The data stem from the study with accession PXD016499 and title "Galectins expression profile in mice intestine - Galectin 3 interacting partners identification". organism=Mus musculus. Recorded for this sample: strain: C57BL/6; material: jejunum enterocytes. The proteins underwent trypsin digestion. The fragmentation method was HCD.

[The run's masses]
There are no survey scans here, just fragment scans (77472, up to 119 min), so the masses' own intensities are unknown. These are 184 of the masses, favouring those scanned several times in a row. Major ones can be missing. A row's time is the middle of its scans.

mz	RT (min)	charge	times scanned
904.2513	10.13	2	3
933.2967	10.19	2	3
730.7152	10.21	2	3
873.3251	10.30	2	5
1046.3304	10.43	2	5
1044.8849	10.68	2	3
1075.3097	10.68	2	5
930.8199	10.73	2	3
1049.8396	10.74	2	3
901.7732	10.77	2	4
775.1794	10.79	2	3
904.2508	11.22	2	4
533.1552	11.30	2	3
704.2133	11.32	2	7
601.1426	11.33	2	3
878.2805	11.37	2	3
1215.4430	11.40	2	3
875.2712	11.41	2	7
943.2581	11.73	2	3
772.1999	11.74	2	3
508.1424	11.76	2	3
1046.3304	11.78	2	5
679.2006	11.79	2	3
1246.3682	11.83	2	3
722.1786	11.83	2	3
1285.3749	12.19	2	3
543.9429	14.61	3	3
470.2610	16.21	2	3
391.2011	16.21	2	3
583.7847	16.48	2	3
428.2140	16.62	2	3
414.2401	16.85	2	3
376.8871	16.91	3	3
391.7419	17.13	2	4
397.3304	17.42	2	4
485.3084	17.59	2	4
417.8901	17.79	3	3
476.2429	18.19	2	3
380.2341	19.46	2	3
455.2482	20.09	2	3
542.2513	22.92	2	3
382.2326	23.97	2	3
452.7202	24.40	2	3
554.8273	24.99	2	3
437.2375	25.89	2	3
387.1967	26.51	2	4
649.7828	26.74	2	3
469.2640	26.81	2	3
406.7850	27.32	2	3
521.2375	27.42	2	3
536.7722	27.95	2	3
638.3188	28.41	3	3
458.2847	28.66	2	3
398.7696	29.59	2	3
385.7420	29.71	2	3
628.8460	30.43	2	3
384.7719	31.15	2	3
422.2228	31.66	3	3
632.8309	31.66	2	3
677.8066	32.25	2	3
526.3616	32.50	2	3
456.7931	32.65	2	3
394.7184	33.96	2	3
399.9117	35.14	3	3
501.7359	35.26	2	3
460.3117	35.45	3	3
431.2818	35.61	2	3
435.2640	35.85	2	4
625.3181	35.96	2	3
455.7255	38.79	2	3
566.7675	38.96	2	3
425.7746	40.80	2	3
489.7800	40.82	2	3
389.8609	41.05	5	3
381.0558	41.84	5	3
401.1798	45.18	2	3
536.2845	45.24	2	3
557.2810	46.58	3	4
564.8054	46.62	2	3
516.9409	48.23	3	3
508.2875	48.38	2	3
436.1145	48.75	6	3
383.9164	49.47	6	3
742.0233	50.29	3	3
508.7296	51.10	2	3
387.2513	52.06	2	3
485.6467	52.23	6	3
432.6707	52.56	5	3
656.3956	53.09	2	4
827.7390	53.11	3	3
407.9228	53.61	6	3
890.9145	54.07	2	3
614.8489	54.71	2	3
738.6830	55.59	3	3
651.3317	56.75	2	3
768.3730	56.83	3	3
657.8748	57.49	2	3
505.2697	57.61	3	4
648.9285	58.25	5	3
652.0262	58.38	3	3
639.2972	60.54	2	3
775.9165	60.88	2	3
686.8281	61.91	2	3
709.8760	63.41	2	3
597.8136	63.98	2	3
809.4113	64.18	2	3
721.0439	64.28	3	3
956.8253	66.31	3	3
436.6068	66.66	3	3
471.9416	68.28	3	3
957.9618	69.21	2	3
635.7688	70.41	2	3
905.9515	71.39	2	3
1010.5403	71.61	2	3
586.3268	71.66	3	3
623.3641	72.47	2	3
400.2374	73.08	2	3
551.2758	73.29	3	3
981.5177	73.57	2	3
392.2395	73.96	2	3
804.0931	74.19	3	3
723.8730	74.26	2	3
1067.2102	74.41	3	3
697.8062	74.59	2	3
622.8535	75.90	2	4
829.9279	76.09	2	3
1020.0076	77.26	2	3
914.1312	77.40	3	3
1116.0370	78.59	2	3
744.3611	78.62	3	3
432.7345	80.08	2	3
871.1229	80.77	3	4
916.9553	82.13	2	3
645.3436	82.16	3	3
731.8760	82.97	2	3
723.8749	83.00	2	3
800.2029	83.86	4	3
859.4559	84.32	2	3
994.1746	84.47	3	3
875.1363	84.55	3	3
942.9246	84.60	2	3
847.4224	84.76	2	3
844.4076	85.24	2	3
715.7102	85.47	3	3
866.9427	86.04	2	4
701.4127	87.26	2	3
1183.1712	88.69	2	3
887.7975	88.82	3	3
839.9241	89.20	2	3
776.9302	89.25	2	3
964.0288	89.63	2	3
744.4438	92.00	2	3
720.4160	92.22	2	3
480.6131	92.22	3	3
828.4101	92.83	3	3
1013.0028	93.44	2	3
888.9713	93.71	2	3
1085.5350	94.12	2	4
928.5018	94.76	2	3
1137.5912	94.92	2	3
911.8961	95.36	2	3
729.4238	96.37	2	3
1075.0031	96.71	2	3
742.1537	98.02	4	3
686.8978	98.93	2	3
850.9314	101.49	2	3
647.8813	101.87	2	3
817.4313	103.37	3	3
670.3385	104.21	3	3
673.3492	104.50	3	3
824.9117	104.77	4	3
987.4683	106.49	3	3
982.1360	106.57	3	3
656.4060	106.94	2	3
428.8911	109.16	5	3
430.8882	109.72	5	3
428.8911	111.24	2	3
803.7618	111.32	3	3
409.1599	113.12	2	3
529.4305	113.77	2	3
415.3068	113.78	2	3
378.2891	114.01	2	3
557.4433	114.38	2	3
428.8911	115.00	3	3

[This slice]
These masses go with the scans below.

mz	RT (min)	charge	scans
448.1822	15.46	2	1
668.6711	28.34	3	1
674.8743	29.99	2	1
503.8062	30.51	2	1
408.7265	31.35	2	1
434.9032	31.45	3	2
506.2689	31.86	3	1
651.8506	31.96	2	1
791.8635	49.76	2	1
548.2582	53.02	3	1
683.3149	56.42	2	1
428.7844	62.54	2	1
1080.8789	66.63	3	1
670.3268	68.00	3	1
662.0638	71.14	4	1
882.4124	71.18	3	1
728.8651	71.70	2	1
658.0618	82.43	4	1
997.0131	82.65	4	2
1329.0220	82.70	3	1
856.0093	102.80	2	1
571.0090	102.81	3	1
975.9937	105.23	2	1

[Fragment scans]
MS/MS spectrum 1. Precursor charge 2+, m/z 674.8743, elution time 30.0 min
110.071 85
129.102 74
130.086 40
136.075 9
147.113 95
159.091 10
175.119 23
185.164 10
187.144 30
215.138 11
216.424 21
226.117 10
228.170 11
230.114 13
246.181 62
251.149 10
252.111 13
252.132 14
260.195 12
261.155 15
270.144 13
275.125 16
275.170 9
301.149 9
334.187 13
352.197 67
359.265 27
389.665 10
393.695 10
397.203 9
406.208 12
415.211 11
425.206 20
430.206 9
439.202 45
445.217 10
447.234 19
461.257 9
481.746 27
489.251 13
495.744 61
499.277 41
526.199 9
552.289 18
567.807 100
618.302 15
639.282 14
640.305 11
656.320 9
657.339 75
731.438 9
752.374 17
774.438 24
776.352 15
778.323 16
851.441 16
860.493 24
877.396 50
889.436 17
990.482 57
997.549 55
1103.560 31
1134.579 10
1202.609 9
Call: TLHHEC[+57.0215]VILVK
Conf.: 0.99
Other candidates: none in contention
Peak annotations: 147.113 = y1 +K, 246.181 = y2 +V, 359.265 = y3 +L, 860.493 = y7, 997.549 = y8 +H, 499.277 = y8++, 567.807 = y9++ +H, 215.138 = b2 +TL, 352.197 = b3 +H, 489.251 = b4 +H, 618.302 = b5 +E, 778.323 = b6 +C[+57.0215], 389.665 = b6++, 877.396 = b7 +V, 439.202 = b7++, 990.482 = b8 +I, 495.744 = b8++, 1103.560 = b9 +L, 552.289 = b9++, 129.102 = y1-H2O, 130.086 = y1-NH3, 228.170 = y2-H2O, 334.187 = b3-H2O, 187.144 = a2, 251.149 = int. LH, 275.125 = int. HH, 110.071 = imm. H

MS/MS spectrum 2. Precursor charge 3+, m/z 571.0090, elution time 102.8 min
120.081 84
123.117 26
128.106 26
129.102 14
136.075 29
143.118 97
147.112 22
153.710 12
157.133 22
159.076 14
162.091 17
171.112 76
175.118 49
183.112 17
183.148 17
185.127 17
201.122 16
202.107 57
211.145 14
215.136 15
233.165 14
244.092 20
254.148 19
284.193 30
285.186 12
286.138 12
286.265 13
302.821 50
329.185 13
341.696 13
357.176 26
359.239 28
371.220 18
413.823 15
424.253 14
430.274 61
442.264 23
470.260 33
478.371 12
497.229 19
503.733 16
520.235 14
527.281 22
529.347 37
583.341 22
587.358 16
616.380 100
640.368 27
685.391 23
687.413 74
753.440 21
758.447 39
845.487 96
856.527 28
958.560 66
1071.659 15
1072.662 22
Call: AVLAGDLILSAASVALAR
Conf.: 0.99
Other candidates: none in contention
Peak annotations: 175.118 = y1 +R, 359.239 = y3 +LA, 430.274 = y4 +A, 529.347 = y5 +V, 616.380 = y6 +S, 687.413 = y7 +A, 758.447 = y8 +A, 845.487 = y9 +S, 958.560 = y10 +L, 1071.659 = y11 +I, 171.112 = b2 +AV, 284.193 = b3 +L, 527.281 = b6 +AGD, 640.368 = b7 +L, 753.440 = b8 +I, 371.220 = y8-NH3++, 143.118 = a2, 157.133 = int. LA-CO, 159.076 = int. SA, 183.112 = int. LS-H2O, 185.127 = int. LA, 201.122 = int. LS, 244.092 = int. AGD, 286.138 = int. GDL, 357.176 = int. LAGD

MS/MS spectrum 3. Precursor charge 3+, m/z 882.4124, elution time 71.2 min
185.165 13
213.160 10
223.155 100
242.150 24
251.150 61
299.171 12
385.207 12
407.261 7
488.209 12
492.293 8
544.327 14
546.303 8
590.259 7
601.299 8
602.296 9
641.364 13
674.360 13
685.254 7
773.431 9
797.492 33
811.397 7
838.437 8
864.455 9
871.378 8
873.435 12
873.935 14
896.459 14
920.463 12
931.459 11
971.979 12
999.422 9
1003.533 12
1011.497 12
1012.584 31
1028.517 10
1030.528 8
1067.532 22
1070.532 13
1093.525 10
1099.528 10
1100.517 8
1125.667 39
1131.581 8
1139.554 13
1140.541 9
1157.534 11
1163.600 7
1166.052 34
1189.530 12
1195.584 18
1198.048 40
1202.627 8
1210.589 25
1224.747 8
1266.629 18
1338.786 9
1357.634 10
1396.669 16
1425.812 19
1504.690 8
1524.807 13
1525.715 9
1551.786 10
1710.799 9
Call: HIPSSM[+15.9949]EHSVQWAQDQFEGLFR
Conf.: 0.90
Other candidates: none in contention
Peak annotations: 492.293 = y4, 896.459 = y7 +QFE, 1011.497 = y8 +D, 1139.554 = y9 +Q, 1210.589 = y10 +A, 1396.669 = y11 +W, 1198.048 = y20++, 251.150 = b2 +HI, 1166.052 = y20-CH4SO++, 1189.530 = y20-NH3++, 223.155 = a2, 385.207 = int. IPSS

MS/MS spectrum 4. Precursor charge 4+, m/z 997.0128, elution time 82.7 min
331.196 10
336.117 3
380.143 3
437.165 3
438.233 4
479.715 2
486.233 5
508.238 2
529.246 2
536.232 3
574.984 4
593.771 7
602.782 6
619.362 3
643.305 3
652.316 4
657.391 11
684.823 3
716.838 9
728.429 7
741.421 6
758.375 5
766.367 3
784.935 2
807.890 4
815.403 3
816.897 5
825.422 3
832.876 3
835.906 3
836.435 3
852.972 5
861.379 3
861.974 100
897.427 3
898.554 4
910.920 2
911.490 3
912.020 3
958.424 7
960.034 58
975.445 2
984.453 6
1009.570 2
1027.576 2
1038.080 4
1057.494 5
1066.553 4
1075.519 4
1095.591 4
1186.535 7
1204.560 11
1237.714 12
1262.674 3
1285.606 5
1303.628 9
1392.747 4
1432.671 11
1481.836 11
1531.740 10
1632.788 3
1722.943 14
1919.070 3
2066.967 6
Call: FVPREEGPYEVEVTYDGVPVPGSPFPLEAVAPTKPSK
Conf.: 0.99
Other candidates: none in contention
Peak annotations: 331.196 = y3 +PSK, 657.391 = y6 +PTK, 728.429 = y7 +A, 1027.576 = y10 +EAV, 1237.714 = y12 +PL, 619.362 = y12++, 1481.836 = y14 +PF, 741.421 = y14++, 784.935 = y15++ +S, 1722.943 = y17 +PG, 861.974 = y17++, 574.984 = y17+++, 1919.070 = y19 +PV, 960.034 = y19++, 1009.570 = y20++ +V, 1038.080 = y21++ +G, 1095.591 = y22++ +D, 758.375 = b6, 815.403 = b7 +G, 1075.519 = b9 +PY, 1204.560 = b10 +E, 602.782 = b10++, 1303.628 = b11 +V, 652.316 = b11++, 1432.671 = b12 +E, 716.838 = b12++, 1531.740 = b13 +V, 766.367 = b13++, 1632.788 = b14 +T, 816.897 = b14++, 984.453 = b17++ +YDG, 2066.967 = b18 +V, 852.972 = y17-H2O++, 807.890 = b14-H2O++, 975.445 = b17-H2O++, 336.117 = int. YDG, 380.143 = int. TYD, 437.165 = int. TYDG, 438.233 = int. PVPGS, 486.233 = int. PGSPF

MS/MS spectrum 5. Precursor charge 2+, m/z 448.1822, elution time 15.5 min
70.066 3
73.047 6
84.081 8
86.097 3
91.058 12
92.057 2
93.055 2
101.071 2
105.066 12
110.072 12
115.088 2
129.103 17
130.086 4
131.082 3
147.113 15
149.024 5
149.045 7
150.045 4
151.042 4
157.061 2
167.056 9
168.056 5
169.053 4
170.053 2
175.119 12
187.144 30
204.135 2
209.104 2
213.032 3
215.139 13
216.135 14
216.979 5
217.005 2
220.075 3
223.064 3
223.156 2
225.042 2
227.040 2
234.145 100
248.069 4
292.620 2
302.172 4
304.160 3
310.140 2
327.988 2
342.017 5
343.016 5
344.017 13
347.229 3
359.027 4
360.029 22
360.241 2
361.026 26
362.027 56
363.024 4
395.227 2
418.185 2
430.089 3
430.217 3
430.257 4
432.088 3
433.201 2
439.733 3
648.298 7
Call: SC[+57.0215]SQEER
Conf.: 0.90
Other candidates: none in contention
Peak annotations: 175.119 = y1 +R, 304.160 = y2 +E, 433.201 = y3 +E, 648.298 = y5 +SQ, 248.069 = b2 +SC[+57.0215], 220.075 = a2, 101.071 = imm. Q

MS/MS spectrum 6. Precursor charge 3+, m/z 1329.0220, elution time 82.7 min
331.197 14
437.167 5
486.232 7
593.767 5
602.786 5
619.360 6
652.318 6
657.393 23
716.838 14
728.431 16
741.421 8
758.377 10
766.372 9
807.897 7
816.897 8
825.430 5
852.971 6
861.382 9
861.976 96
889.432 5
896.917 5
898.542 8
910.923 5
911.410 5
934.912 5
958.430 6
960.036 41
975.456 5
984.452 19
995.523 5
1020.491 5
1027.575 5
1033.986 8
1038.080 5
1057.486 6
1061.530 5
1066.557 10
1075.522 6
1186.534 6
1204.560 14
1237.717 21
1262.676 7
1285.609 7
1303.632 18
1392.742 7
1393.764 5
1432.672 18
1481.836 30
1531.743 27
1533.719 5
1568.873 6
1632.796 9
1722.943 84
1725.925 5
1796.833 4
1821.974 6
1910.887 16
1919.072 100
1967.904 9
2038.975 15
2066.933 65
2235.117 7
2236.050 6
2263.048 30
The same neutral mass as scan 4, in a different charge state and at about the same time. The peaks in common include that scan's y12++, y14, y14++, y17, y17++, y19, y19++ and y21++.
Call: FVPREEGPYEVEVTYDGVPVPGSPFPLEAVAPTKPSK
Conf.: 0.90
Other candidates: none in contention
Peak annotations: 331.197 = y3 +PSK, 657.393 = y6 +PTK, 728.431 = y7 +A, 898.542 = y9 +AV, 1027.575 = y10 +E, 1237.717 = y12 +PL, 619.360 = y12++, 1481.836 = y14 +PF, 741.421 = y14++, 1568.873 = y15 +S, 1722.943 = y17 +PG, 861.976 = y17++, 1919.072 = y19 +PV, 960.036 = y19++, 1038.080 = y21++ +GV, 758.377 = b6, 1075.522 = b9 +GPY, 1204.560 = b10 +E, 602.786 = b10++, 1303.632 = b11 +V, 652.318 = b11++, 1432.672 = b12 +E, 716.838 = b12++, 1531.743 = b13 +V, 766.372 = b13++, 1632.796 = b14 +T, 816.897 = b14++, 1910.887 = b16 +YD, 1967.904 = b17 +G, 984.452 = b17++, 1033.986 = b18++ +V, 852.971 = y17-H2O++, 1285.609 = b11-H2O, 807.897 = b14-H2O++, 889.432 = b15-H2O++, 975.456 = b17-H2O++, 437.167 = int. TYDG, 486.232 = int. PGSPF

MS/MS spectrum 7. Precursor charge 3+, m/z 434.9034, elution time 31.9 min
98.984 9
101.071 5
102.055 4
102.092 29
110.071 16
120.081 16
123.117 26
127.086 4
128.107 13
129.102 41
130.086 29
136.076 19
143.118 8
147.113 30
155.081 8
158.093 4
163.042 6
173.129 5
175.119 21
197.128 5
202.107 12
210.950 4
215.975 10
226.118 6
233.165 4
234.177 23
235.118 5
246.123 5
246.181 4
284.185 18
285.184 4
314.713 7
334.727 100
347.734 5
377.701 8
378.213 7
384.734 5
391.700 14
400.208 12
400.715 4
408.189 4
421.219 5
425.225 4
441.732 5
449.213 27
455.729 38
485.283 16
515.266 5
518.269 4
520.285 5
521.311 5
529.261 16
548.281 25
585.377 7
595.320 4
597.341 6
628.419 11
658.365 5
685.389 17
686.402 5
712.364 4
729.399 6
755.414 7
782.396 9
Call: RYEVPHQFVK
Conf.: 0.99
Other candidates: none in contention
Peak annotations: 147.113 = y1 +K, 246.181 = y2 +V, 197.128 = y3++ +F, 521.311 = y4 +Q, 658.365 = y5 +H, 755.414 = y6 +P, 378.213 = y6++, 449.213 = b3 +RYE, 548.281 = b4 +V, 782.396 = b6 +PH, 391.700 = b6++, 455.729 = b7++ +Q, 529.261 = b8++ +F, 129.102 = y1-H2O, 130.086 = y1-NH3, 421.219 = a3, 520.285 = a4, 101.071 = imm. Q, 102.055 = imm. E, 110.071 = imm. H, 120.081 = imm. F, 136.076 = imm. Y

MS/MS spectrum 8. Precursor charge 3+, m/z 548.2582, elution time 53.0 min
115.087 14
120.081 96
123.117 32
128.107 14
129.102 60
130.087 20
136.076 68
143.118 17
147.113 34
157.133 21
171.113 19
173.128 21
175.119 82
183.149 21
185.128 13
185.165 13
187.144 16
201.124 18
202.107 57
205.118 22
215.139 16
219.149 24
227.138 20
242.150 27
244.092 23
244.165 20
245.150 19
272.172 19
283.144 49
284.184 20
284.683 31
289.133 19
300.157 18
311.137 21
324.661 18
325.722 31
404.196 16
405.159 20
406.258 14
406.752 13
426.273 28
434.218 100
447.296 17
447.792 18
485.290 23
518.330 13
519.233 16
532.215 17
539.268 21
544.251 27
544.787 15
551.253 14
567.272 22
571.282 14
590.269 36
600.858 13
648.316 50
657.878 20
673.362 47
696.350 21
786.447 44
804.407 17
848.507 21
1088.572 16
Call: GVC[+57.0215]HIPMAEPFC[+57.0215]PK
Conf.: 0.70
Other candidates: none in contention
Peak annotations: 147.113 = y1 +K, 244.165 = y2 +P, 404.196 = y3 +C[+57.0215], 648.316 = y5 +PF, 324.661 = y5++, 567.272 = b5, 130.087 = y1-NH3, 227.138 = y2-NH3, 129.102 = a2, 289.133 = a3, 405.159 = int. PFC[+57.0215], 120.081 = imm. F

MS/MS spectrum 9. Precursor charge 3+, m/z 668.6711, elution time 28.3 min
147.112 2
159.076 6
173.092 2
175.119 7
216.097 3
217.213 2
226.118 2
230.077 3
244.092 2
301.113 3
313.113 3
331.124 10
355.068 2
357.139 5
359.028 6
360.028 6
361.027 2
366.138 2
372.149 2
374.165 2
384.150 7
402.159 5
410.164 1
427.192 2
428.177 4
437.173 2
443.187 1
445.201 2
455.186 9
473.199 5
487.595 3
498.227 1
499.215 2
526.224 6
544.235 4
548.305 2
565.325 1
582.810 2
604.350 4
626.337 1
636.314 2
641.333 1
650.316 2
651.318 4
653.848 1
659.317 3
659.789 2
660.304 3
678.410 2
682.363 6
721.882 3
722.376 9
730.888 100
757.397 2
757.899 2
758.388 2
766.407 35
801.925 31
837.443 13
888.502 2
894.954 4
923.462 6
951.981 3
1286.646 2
Call: none found

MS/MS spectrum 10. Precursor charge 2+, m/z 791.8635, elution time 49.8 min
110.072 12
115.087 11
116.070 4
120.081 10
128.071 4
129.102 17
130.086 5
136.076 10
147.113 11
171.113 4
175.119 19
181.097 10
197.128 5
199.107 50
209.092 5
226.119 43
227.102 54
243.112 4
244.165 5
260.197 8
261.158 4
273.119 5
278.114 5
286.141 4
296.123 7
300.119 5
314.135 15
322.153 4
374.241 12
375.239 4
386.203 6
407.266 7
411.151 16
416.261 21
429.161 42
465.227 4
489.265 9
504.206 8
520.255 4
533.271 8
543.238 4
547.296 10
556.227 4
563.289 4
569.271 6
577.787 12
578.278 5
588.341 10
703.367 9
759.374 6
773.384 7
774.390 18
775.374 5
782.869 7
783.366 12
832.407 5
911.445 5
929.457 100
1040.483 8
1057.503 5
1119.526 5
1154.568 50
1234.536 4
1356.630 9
Call: [+26.0157]-EASDPQPEDVDGGLK
Conf.: 0.90
Other candidates: none in contention
Peak annotations: 147.113 = y1 +K, 260.197 = y2 +L, 374.241 = y4 +GG, 489.265 = y5 +D, 588.341 = y6 +V, 703.367 = y7 +D, 832.407 = y8 +E, 929.457 = y9 +P, 465.227 = y9++, 1057.503 = y10 +Q, 1154.568 = y11 +P, 577.787 = y11++, 1356.630 = y13 +SD, 227.102 = b2 +[+26.0157]-EA, 314.135 = b3 +S, 429.161 = b4 +D, 129.102 = y1-H2O, 130.086 = y1-NH3, 911.445 = y9-H2O, 1040.483 = y10-NH3, 520.255 = y10-H2O++, 569.271 = y11-NH3++, 209.092 = b2-H2O, 296.123 = b3-H2O, 411.151 = b4-H2O, 128.071 = a1, 199.107 = a2, 286.141 = a3, 782.869 = precursor-H2O++, 171.113 = int. GL, 226.119 = int. PQ, 300.119 = int. SDP, 556.227 = int. PEDVD, 783.366 = precursor-H2O++ isotope

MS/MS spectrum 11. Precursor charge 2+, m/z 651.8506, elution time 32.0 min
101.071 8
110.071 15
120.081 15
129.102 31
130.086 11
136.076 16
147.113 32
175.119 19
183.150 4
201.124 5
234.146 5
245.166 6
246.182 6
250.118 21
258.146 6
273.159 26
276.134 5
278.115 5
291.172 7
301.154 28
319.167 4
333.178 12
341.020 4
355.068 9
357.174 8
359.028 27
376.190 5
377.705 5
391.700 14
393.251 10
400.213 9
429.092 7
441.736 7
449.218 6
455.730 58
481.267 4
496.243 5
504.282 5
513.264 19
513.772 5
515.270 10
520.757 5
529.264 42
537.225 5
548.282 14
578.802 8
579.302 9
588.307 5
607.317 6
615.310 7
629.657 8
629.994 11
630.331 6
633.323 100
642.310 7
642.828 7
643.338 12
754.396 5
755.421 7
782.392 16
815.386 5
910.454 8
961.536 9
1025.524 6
The same neutral mass as scan 7, at another charge and at about the same time. Recurring here: that scan's b4, b6, b6++, b7++, b8++, y1, y2 and y6.
Call: RYEVPHQFVK
Conf.: 0.99
Other candidates: none in contention
Peak annotations: 147.113 = y1 +K, 246.182 = y2 +V, 393.251 = y3 +F, 755.421 = y6 +PHQ, 449.218 = b3 +RYE, 548.282 = b4 +V, 782.392 = b6 +PH, 391.700 = b6++, 910.454 = b7 +Q, 455.730 = b7++, 529.264 = b8++ +F, 578.802 = b9++ +V, 129.102 = y1-H2O, 130.086 = y1-NH3, 504.282 = y4-NH3, 520.757 = b8-NH3++, 754.396 = a6, 643.338 = precursor-NH3++, 101.071 = imm. Q, 110.071 = imm. H, 120.081 = imm. F, 136.076 = imm. Y, 579.302 = b9++ isotope

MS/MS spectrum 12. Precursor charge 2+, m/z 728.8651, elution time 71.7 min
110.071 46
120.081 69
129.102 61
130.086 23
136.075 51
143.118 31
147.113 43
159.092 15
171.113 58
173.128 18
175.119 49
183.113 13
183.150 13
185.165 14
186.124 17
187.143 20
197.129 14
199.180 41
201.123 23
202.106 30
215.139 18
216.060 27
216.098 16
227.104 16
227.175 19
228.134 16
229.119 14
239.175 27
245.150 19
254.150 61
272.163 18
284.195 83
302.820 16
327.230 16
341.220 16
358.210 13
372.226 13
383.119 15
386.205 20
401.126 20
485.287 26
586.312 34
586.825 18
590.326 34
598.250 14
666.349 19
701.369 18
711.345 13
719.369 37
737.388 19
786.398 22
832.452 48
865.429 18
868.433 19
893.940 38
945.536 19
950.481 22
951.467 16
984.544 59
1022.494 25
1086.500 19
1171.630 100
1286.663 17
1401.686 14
Call: ASLVAM[+15.9949]MAGSDFIK
Conf.: 0.85
Other candidates: none in contention
Peak annotations: 147.113 = y1 +K, 666.349 = y6, 737.388 = y7 +A, 868.433 = y8 +M, 1086.500 = y10 +AM[+15.9949], 272.163 = b3 +ASL, 129.102 = y1-H2O, 130.086 = y1-NH3, 719.369 = y7-H2O, 951.467 = y9-CH4SO, 254.150 = b3-H2O, 120.081 = imm. F
Looks chimeric with: IGIIGGTGLDDPEILEGRTEK (3+), giving 171.113 = b2, 590.326 = y5, 832.452 = y7, 945.536 = y8, 1286.663 = y11, 1401.686 = y12

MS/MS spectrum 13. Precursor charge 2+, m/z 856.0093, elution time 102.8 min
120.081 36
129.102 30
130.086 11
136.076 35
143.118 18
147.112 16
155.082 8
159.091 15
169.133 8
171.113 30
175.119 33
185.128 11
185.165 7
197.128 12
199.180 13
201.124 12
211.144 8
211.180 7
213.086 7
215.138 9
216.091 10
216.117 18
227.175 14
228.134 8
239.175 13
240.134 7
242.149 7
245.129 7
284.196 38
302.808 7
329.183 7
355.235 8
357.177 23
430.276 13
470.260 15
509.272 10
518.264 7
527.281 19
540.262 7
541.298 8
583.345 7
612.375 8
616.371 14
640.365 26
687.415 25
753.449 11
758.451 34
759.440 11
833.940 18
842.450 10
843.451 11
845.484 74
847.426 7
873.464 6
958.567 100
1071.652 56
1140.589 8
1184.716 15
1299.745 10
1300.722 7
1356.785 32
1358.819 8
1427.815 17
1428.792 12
The same neutral mass as scan 2, at another charge and at about the same time. Recurring here: that scan's y1, y4, y6, y7, y8, y9, y10 and y11.
Call: AVLAGDLILSAASVALAR
Conf.: 0.99
Other candidates: none in contention
Peak annotations: 175.119 = y1 +R, 430.276 = y4 +ALA, 616.371 = y6 +SV, 687.415 = y7 +A, 758.451 = y8 +A, 845.484 = y9 +S, 958.567 = y10 +L, 1071.652 = y11 +I, 1356.785 = y14 +GDL, 1427.815 = y15 +A, 171.113 = b2 +AV, 284.196 = b3 +L, 355.235 = b4 +A, 527.281 = b6 +GD, 640.365 = b7 +L, 753.449 = b8 +I, 509.272 = b6-H2O, 143.118 = a2, 612.375 = a7, 185.128 = int. LA, 199.180 = int. LI-CO, 201.124 = int. LS, 227.175 = int. LI, 242.149 = int. LAG, 329.183 = int. AASV, 357.177 = int. LAGD

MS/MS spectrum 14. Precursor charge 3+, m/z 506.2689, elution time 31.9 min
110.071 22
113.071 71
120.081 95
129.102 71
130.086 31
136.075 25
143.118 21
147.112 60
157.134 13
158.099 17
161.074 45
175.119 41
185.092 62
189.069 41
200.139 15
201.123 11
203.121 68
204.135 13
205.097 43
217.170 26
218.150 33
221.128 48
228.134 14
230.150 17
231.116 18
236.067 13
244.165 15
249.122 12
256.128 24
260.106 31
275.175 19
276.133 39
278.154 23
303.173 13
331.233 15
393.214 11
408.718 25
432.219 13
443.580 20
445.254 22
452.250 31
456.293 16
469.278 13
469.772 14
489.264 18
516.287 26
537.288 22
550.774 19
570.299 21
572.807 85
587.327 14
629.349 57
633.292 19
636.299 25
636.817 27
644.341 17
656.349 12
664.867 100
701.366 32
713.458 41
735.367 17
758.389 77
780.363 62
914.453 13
Call: GMALAKEIRDQER
Conf.: 0.99
Other candidates: none in contention
Peak annotations: 175.119 = y1 +R, 432.219 = y3 +QE, 408.718 = y6++ +IRD, 537.288 = y8++ +KE, 572.807 = y9++ +A, 629.349 = y10++ +L, 664.867 = y11++ +A, 443.580 = y11+++, 189.069 = b2 +GM, 260.106 = b3 +A, 701.366 = b7, 656.349 = y11-NH3++, 278.154 = b6-NH3++, 161.074 = a2

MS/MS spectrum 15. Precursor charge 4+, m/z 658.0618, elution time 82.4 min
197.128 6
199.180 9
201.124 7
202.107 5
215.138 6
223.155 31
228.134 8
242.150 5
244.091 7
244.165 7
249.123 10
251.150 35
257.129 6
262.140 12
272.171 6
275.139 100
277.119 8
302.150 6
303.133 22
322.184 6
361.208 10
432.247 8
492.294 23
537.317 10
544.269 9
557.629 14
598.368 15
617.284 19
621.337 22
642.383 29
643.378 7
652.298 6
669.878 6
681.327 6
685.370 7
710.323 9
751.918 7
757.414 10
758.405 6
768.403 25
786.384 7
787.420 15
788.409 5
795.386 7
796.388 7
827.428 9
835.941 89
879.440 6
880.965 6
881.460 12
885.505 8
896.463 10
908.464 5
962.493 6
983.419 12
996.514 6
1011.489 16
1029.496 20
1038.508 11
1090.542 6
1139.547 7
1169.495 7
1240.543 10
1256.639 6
Relative to scan 3, this peptide measures about 16.00 Da lighter. Shared peaks include that scan's b2, y4, y7, y8 and y9.
Call: HIPSSMEHSVQWAQDQFEGLFR
Conf.: 0.90
Other candidates: none in contention
Peak annotations: 322.184 = y2 +FR, 492.294 = y4 +GL, 621.337 = y5 +E, 768.403 = y6 +F, 896.463 = y7 +Q, 1011.489 = y8 +D, 1139.547 = y9 +Q, 251.150 = b2 +HI, 617.284 = b11++, 710.323 = b12++ +W, 879.440 = y7-NH3, 223.155 = a2

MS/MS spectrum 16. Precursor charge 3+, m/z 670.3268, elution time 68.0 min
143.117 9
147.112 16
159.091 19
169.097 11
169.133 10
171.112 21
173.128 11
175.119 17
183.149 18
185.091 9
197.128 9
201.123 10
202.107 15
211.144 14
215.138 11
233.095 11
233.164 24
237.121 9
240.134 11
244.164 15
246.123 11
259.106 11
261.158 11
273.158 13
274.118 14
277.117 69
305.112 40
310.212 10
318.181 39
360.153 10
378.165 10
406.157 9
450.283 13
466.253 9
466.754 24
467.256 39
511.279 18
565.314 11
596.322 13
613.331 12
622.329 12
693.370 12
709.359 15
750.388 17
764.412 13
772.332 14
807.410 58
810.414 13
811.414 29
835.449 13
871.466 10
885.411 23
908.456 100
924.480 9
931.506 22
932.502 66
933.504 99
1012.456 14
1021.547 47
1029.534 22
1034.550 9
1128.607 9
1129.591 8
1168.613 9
Call: no peptide assigned

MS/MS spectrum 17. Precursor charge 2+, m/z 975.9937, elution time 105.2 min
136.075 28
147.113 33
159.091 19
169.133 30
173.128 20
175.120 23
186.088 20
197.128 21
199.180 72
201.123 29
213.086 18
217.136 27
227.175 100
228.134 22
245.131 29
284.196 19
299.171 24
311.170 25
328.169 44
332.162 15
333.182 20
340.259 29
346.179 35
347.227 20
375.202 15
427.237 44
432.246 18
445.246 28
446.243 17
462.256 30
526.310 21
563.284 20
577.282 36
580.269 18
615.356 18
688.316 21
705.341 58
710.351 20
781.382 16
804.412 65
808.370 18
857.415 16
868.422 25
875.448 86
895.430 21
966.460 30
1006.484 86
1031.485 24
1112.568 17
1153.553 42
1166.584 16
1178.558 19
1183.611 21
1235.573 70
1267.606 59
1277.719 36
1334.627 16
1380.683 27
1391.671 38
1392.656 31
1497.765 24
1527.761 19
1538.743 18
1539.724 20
Call: IIGQFGVGFYSAFMVADK isolated at M+1
Conf.: 0.98
Other candidates: none in contention
Peak annotations: 147.113 = y1 +K, 333.182 = y3 +AD, 432.246 = y4 +V, 563.284 = y5 +M, 710.351 = y6 +F, 781.382 = y7 +A, 868.422 = y8 +S, 1031.485 = y9 +Y, 1178.558 = y10 +F, 1235.573 = y11 +G, 1334.627 = y12 +V, 1391.671 = y13 +G, 1538.743 = y14 +F, 227.175 = b2 +II, 284.196 = b3 +G, 199.180 = a2, 299.171 = int. IGQ, 136.075 = imm. Y

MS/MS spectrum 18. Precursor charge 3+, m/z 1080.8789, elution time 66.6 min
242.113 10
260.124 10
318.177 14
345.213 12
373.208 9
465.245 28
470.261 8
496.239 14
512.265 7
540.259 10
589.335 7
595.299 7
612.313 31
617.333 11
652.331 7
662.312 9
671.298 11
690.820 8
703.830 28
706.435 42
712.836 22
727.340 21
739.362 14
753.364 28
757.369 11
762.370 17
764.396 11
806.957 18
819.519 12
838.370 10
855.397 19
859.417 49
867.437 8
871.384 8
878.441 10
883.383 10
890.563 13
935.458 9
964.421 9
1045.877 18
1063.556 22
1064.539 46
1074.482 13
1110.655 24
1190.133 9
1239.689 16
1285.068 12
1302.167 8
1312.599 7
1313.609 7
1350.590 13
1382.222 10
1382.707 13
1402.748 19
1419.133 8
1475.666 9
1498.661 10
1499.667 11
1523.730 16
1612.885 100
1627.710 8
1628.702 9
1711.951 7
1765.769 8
Call: unassigned
Some peaks fit a peptide that may have been co-isolated: MTVAHMWFDNQIHEADTTENQSGVSFDK (3+), giving 496.239 = y4, 540.259 = b5, 652.331 = y6, 671.298 = b6, 739.362 = y7, 1312.599 = y12, 1498.661 = y14, 1627.710 = y15

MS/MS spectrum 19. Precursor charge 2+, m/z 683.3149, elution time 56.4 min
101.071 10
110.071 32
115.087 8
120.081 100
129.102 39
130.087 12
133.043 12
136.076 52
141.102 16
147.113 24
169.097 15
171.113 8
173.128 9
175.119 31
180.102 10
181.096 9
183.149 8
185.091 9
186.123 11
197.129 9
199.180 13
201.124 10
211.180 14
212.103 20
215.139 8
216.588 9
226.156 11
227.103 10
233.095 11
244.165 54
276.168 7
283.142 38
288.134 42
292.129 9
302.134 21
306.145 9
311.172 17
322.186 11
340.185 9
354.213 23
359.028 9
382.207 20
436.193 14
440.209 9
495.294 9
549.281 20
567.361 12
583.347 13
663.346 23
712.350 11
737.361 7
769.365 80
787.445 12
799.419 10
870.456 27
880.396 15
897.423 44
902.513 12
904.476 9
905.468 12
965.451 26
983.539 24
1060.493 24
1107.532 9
Call: GTFYQGYLC[+57.0215]TR
Conf.: 0.99
Other candidates: none in contention
Peak annotations: 175.119 = y1 +R, 276.168 = y2 +T, 436.193 = y3 +C[+57.0215], 549.281 = y4 +L, 712.350 = y5 +Y, 769.365 = y6 +G, 897.423 = y7 +Q, 1060.493 = y8 +Y, 306.145 = b3 +GTF, 880.396 = y7-NH3, 440.209 = y7-H2O++, 288.134 = b3-H2O, 101.071 = imm. Q, 120.081 = imm. F, 133.043 = imm. C(cam), 136.076 = imm. Y
Looks chimeric with: APNVLASEPEIPK (2+), giving 147.113 = y1, 169.097 = b2, 244.165 = y2, 283.142 = b3, 382.207 = b4, 495.294 = b5, 583.347 = y5, 799.419 = y7, 870.456 = y8, 983.539 = y9

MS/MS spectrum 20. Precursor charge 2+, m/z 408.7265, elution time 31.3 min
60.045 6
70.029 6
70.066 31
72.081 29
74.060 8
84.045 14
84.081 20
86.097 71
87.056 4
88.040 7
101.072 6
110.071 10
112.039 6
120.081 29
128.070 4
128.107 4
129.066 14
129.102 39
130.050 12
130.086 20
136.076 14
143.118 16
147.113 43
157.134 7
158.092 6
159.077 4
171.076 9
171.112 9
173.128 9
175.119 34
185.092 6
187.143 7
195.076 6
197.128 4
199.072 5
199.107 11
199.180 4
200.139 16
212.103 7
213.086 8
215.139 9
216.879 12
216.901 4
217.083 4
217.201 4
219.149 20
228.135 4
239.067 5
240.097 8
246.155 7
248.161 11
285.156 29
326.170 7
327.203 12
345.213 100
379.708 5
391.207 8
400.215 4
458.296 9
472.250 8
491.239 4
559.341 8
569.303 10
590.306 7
Call: EQTLPTK
Conf.: 0.99
Other candidates: none in contention
Peak annotations: 147.113 = y1 +K, 248.161 = y2 +T, 345.213 = y3 +P, 458.296 = y4 +L, 559.341 = y5 +T, 129.102 = y1-H2O, 130.086 = y1-NH3, 327.203 = y3-H2O, 240.097 = b2-H2O, 400.215 = precursor-NH3++, 70.066 = imm. P, 74.060 = imm. T, 84.045 = imm. E-H2O, 84.081 = imm. K-NH3, 86.097 = imm. L/I, 101.072 = imm. Q

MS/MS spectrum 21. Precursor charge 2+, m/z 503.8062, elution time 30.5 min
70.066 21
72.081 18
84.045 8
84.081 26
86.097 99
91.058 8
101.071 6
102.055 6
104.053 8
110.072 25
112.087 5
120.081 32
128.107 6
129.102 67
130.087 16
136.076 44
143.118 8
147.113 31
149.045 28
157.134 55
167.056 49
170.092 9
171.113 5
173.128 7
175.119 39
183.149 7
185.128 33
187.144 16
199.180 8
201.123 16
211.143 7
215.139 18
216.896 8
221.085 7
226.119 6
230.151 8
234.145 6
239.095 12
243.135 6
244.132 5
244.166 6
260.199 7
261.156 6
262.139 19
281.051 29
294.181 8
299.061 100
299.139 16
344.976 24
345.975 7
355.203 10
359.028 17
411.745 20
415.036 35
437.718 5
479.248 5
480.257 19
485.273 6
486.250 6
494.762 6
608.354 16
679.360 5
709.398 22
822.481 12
Call: AIITKSFAR
Conf.: 0.99
Other candidates: none in contention
Peak annotations: 175.119 = y1 +R, 480.257 = y4 +SFA, 608.354 = y5 +K, 709.398 = y6 +T, 355.203 = y6++, 822.481 = y7 +I, 411.745 = y7++, 185.128 = b2 +AI, 157.134 = a2, 84.081 = imm. K-NH3, 86.097 = imm. L/I, 112.087 = imm. R-NH3, 120.081 = imm. F

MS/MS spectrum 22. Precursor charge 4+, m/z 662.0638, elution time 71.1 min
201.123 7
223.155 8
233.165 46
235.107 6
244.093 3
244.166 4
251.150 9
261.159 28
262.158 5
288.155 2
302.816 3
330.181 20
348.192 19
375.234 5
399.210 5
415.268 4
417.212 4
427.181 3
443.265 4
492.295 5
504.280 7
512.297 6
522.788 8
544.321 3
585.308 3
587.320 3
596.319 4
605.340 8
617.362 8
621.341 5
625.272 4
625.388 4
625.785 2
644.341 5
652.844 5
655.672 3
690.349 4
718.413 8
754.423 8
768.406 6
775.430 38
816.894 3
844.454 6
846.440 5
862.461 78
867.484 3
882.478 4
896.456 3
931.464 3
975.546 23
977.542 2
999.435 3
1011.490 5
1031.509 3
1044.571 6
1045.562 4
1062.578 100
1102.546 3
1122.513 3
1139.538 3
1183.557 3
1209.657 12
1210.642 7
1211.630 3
Same neutral mass as scan 3, at another charge and at about the same time. Shared peaks include scan 3's b2, y4, y7, y8 and y9.
Call: HIPSSM[+15.9949]EHSVQWAQDQFEGLFR
Conf.: 0.90
Other candidates: none in contention
Peak annotations: 492.295 = y4, 621.341 = y5 +E, 768.406 = y6 +F, 896.456 = y7 +Q, 1011.490 = y8 +D, 1139.538 = y9 +Q, 251.150 = b2 +HI, 1122.513 = y9-NH3, 223.155 = a2
Looks chimeric with: IFSLSGTLETVR (2+), giving 261.159 = b2, 348.192 = b3, 375.234 = y3, 504.280 = y4, 617.362 = y5, 718.413 = y6, 775.430 = y7, 862.461 = y8, 975.546 = y9, 1062.578 = y10

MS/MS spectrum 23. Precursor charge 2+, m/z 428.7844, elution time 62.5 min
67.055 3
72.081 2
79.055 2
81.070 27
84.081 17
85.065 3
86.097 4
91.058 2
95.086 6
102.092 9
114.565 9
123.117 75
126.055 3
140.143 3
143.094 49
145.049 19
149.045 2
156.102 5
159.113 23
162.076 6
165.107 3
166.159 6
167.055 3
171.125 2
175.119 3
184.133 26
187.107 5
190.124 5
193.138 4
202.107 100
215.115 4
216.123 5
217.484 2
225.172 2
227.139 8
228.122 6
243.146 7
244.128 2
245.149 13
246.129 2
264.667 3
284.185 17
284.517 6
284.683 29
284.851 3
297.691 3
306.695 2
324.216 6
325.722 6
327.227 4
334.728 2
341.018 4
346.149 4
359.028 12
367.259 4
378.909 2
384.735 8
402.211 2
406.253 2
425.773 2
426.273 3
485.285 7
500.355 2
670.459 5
Call: SVGLLVLR
Conf.: 0.90
Other candidates: none in contention
Peak annotations: 175.119 = y1 +R, 500.355 = y4 +LVL, 670.459 = y6 +GL, 187.107 = b2 +SV, 244.128 = b3 +G, 159.113 = a2, 72.081 = imm. V, 86.097 = imm. L/I

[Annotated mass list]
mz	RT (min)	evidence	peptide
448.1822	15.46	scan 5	SC[+57.0215]SQEER
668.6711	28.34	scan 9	unassigned
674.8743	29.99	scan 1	TLHHEC[+57.0215]VILVK
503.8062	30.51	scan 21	AIITKSFAR
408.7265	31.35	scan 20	EQTLPTK
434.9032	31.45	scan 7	RYEVPHQFVK
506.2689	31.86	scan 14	GMALAKEIRDQER
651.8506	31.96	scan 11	RYEVPHQFVK
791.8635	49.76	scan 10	[+26.0157]-EASDPQPEDVDGGLK
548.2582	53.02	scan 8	GVC[+57.0215]HIPMAEPFC[+57.0215]PK (uncertain)
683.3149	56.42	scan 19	GTFYQGYLC[+57.0215]TR
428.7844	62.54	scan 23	SVGLLVLR
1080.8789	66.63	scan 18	unassigned
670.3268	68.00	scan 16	unassigned
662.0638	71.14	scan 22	HIPSSM[+15.9949]EHSVQWAQDQFEGLFR
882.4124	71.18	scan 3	HIPSSM[+15.9949]EHSVQWAQDQFEGLFR
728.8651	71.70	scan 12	ASLVAM[+15.9949]MAGSDFIK
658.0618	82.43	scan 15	HIPSSMEHSVQWAQDQFEGLFR
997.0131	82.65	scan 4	FVPREEGPYEVEVTYDGVPVPGSPFPLEAVAPTKPSK
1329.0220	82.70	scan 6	FVPREEGPYEVEVTYDGVPVPGSPFPLEAVAPTKPSK
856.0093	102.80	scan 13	AVLAGDLILSAASVALAR
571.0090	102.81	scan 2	AVLAGDLILSAASVALAR
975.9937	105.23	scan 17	IIGQFGVGFYSAFMVADK isolated at M+1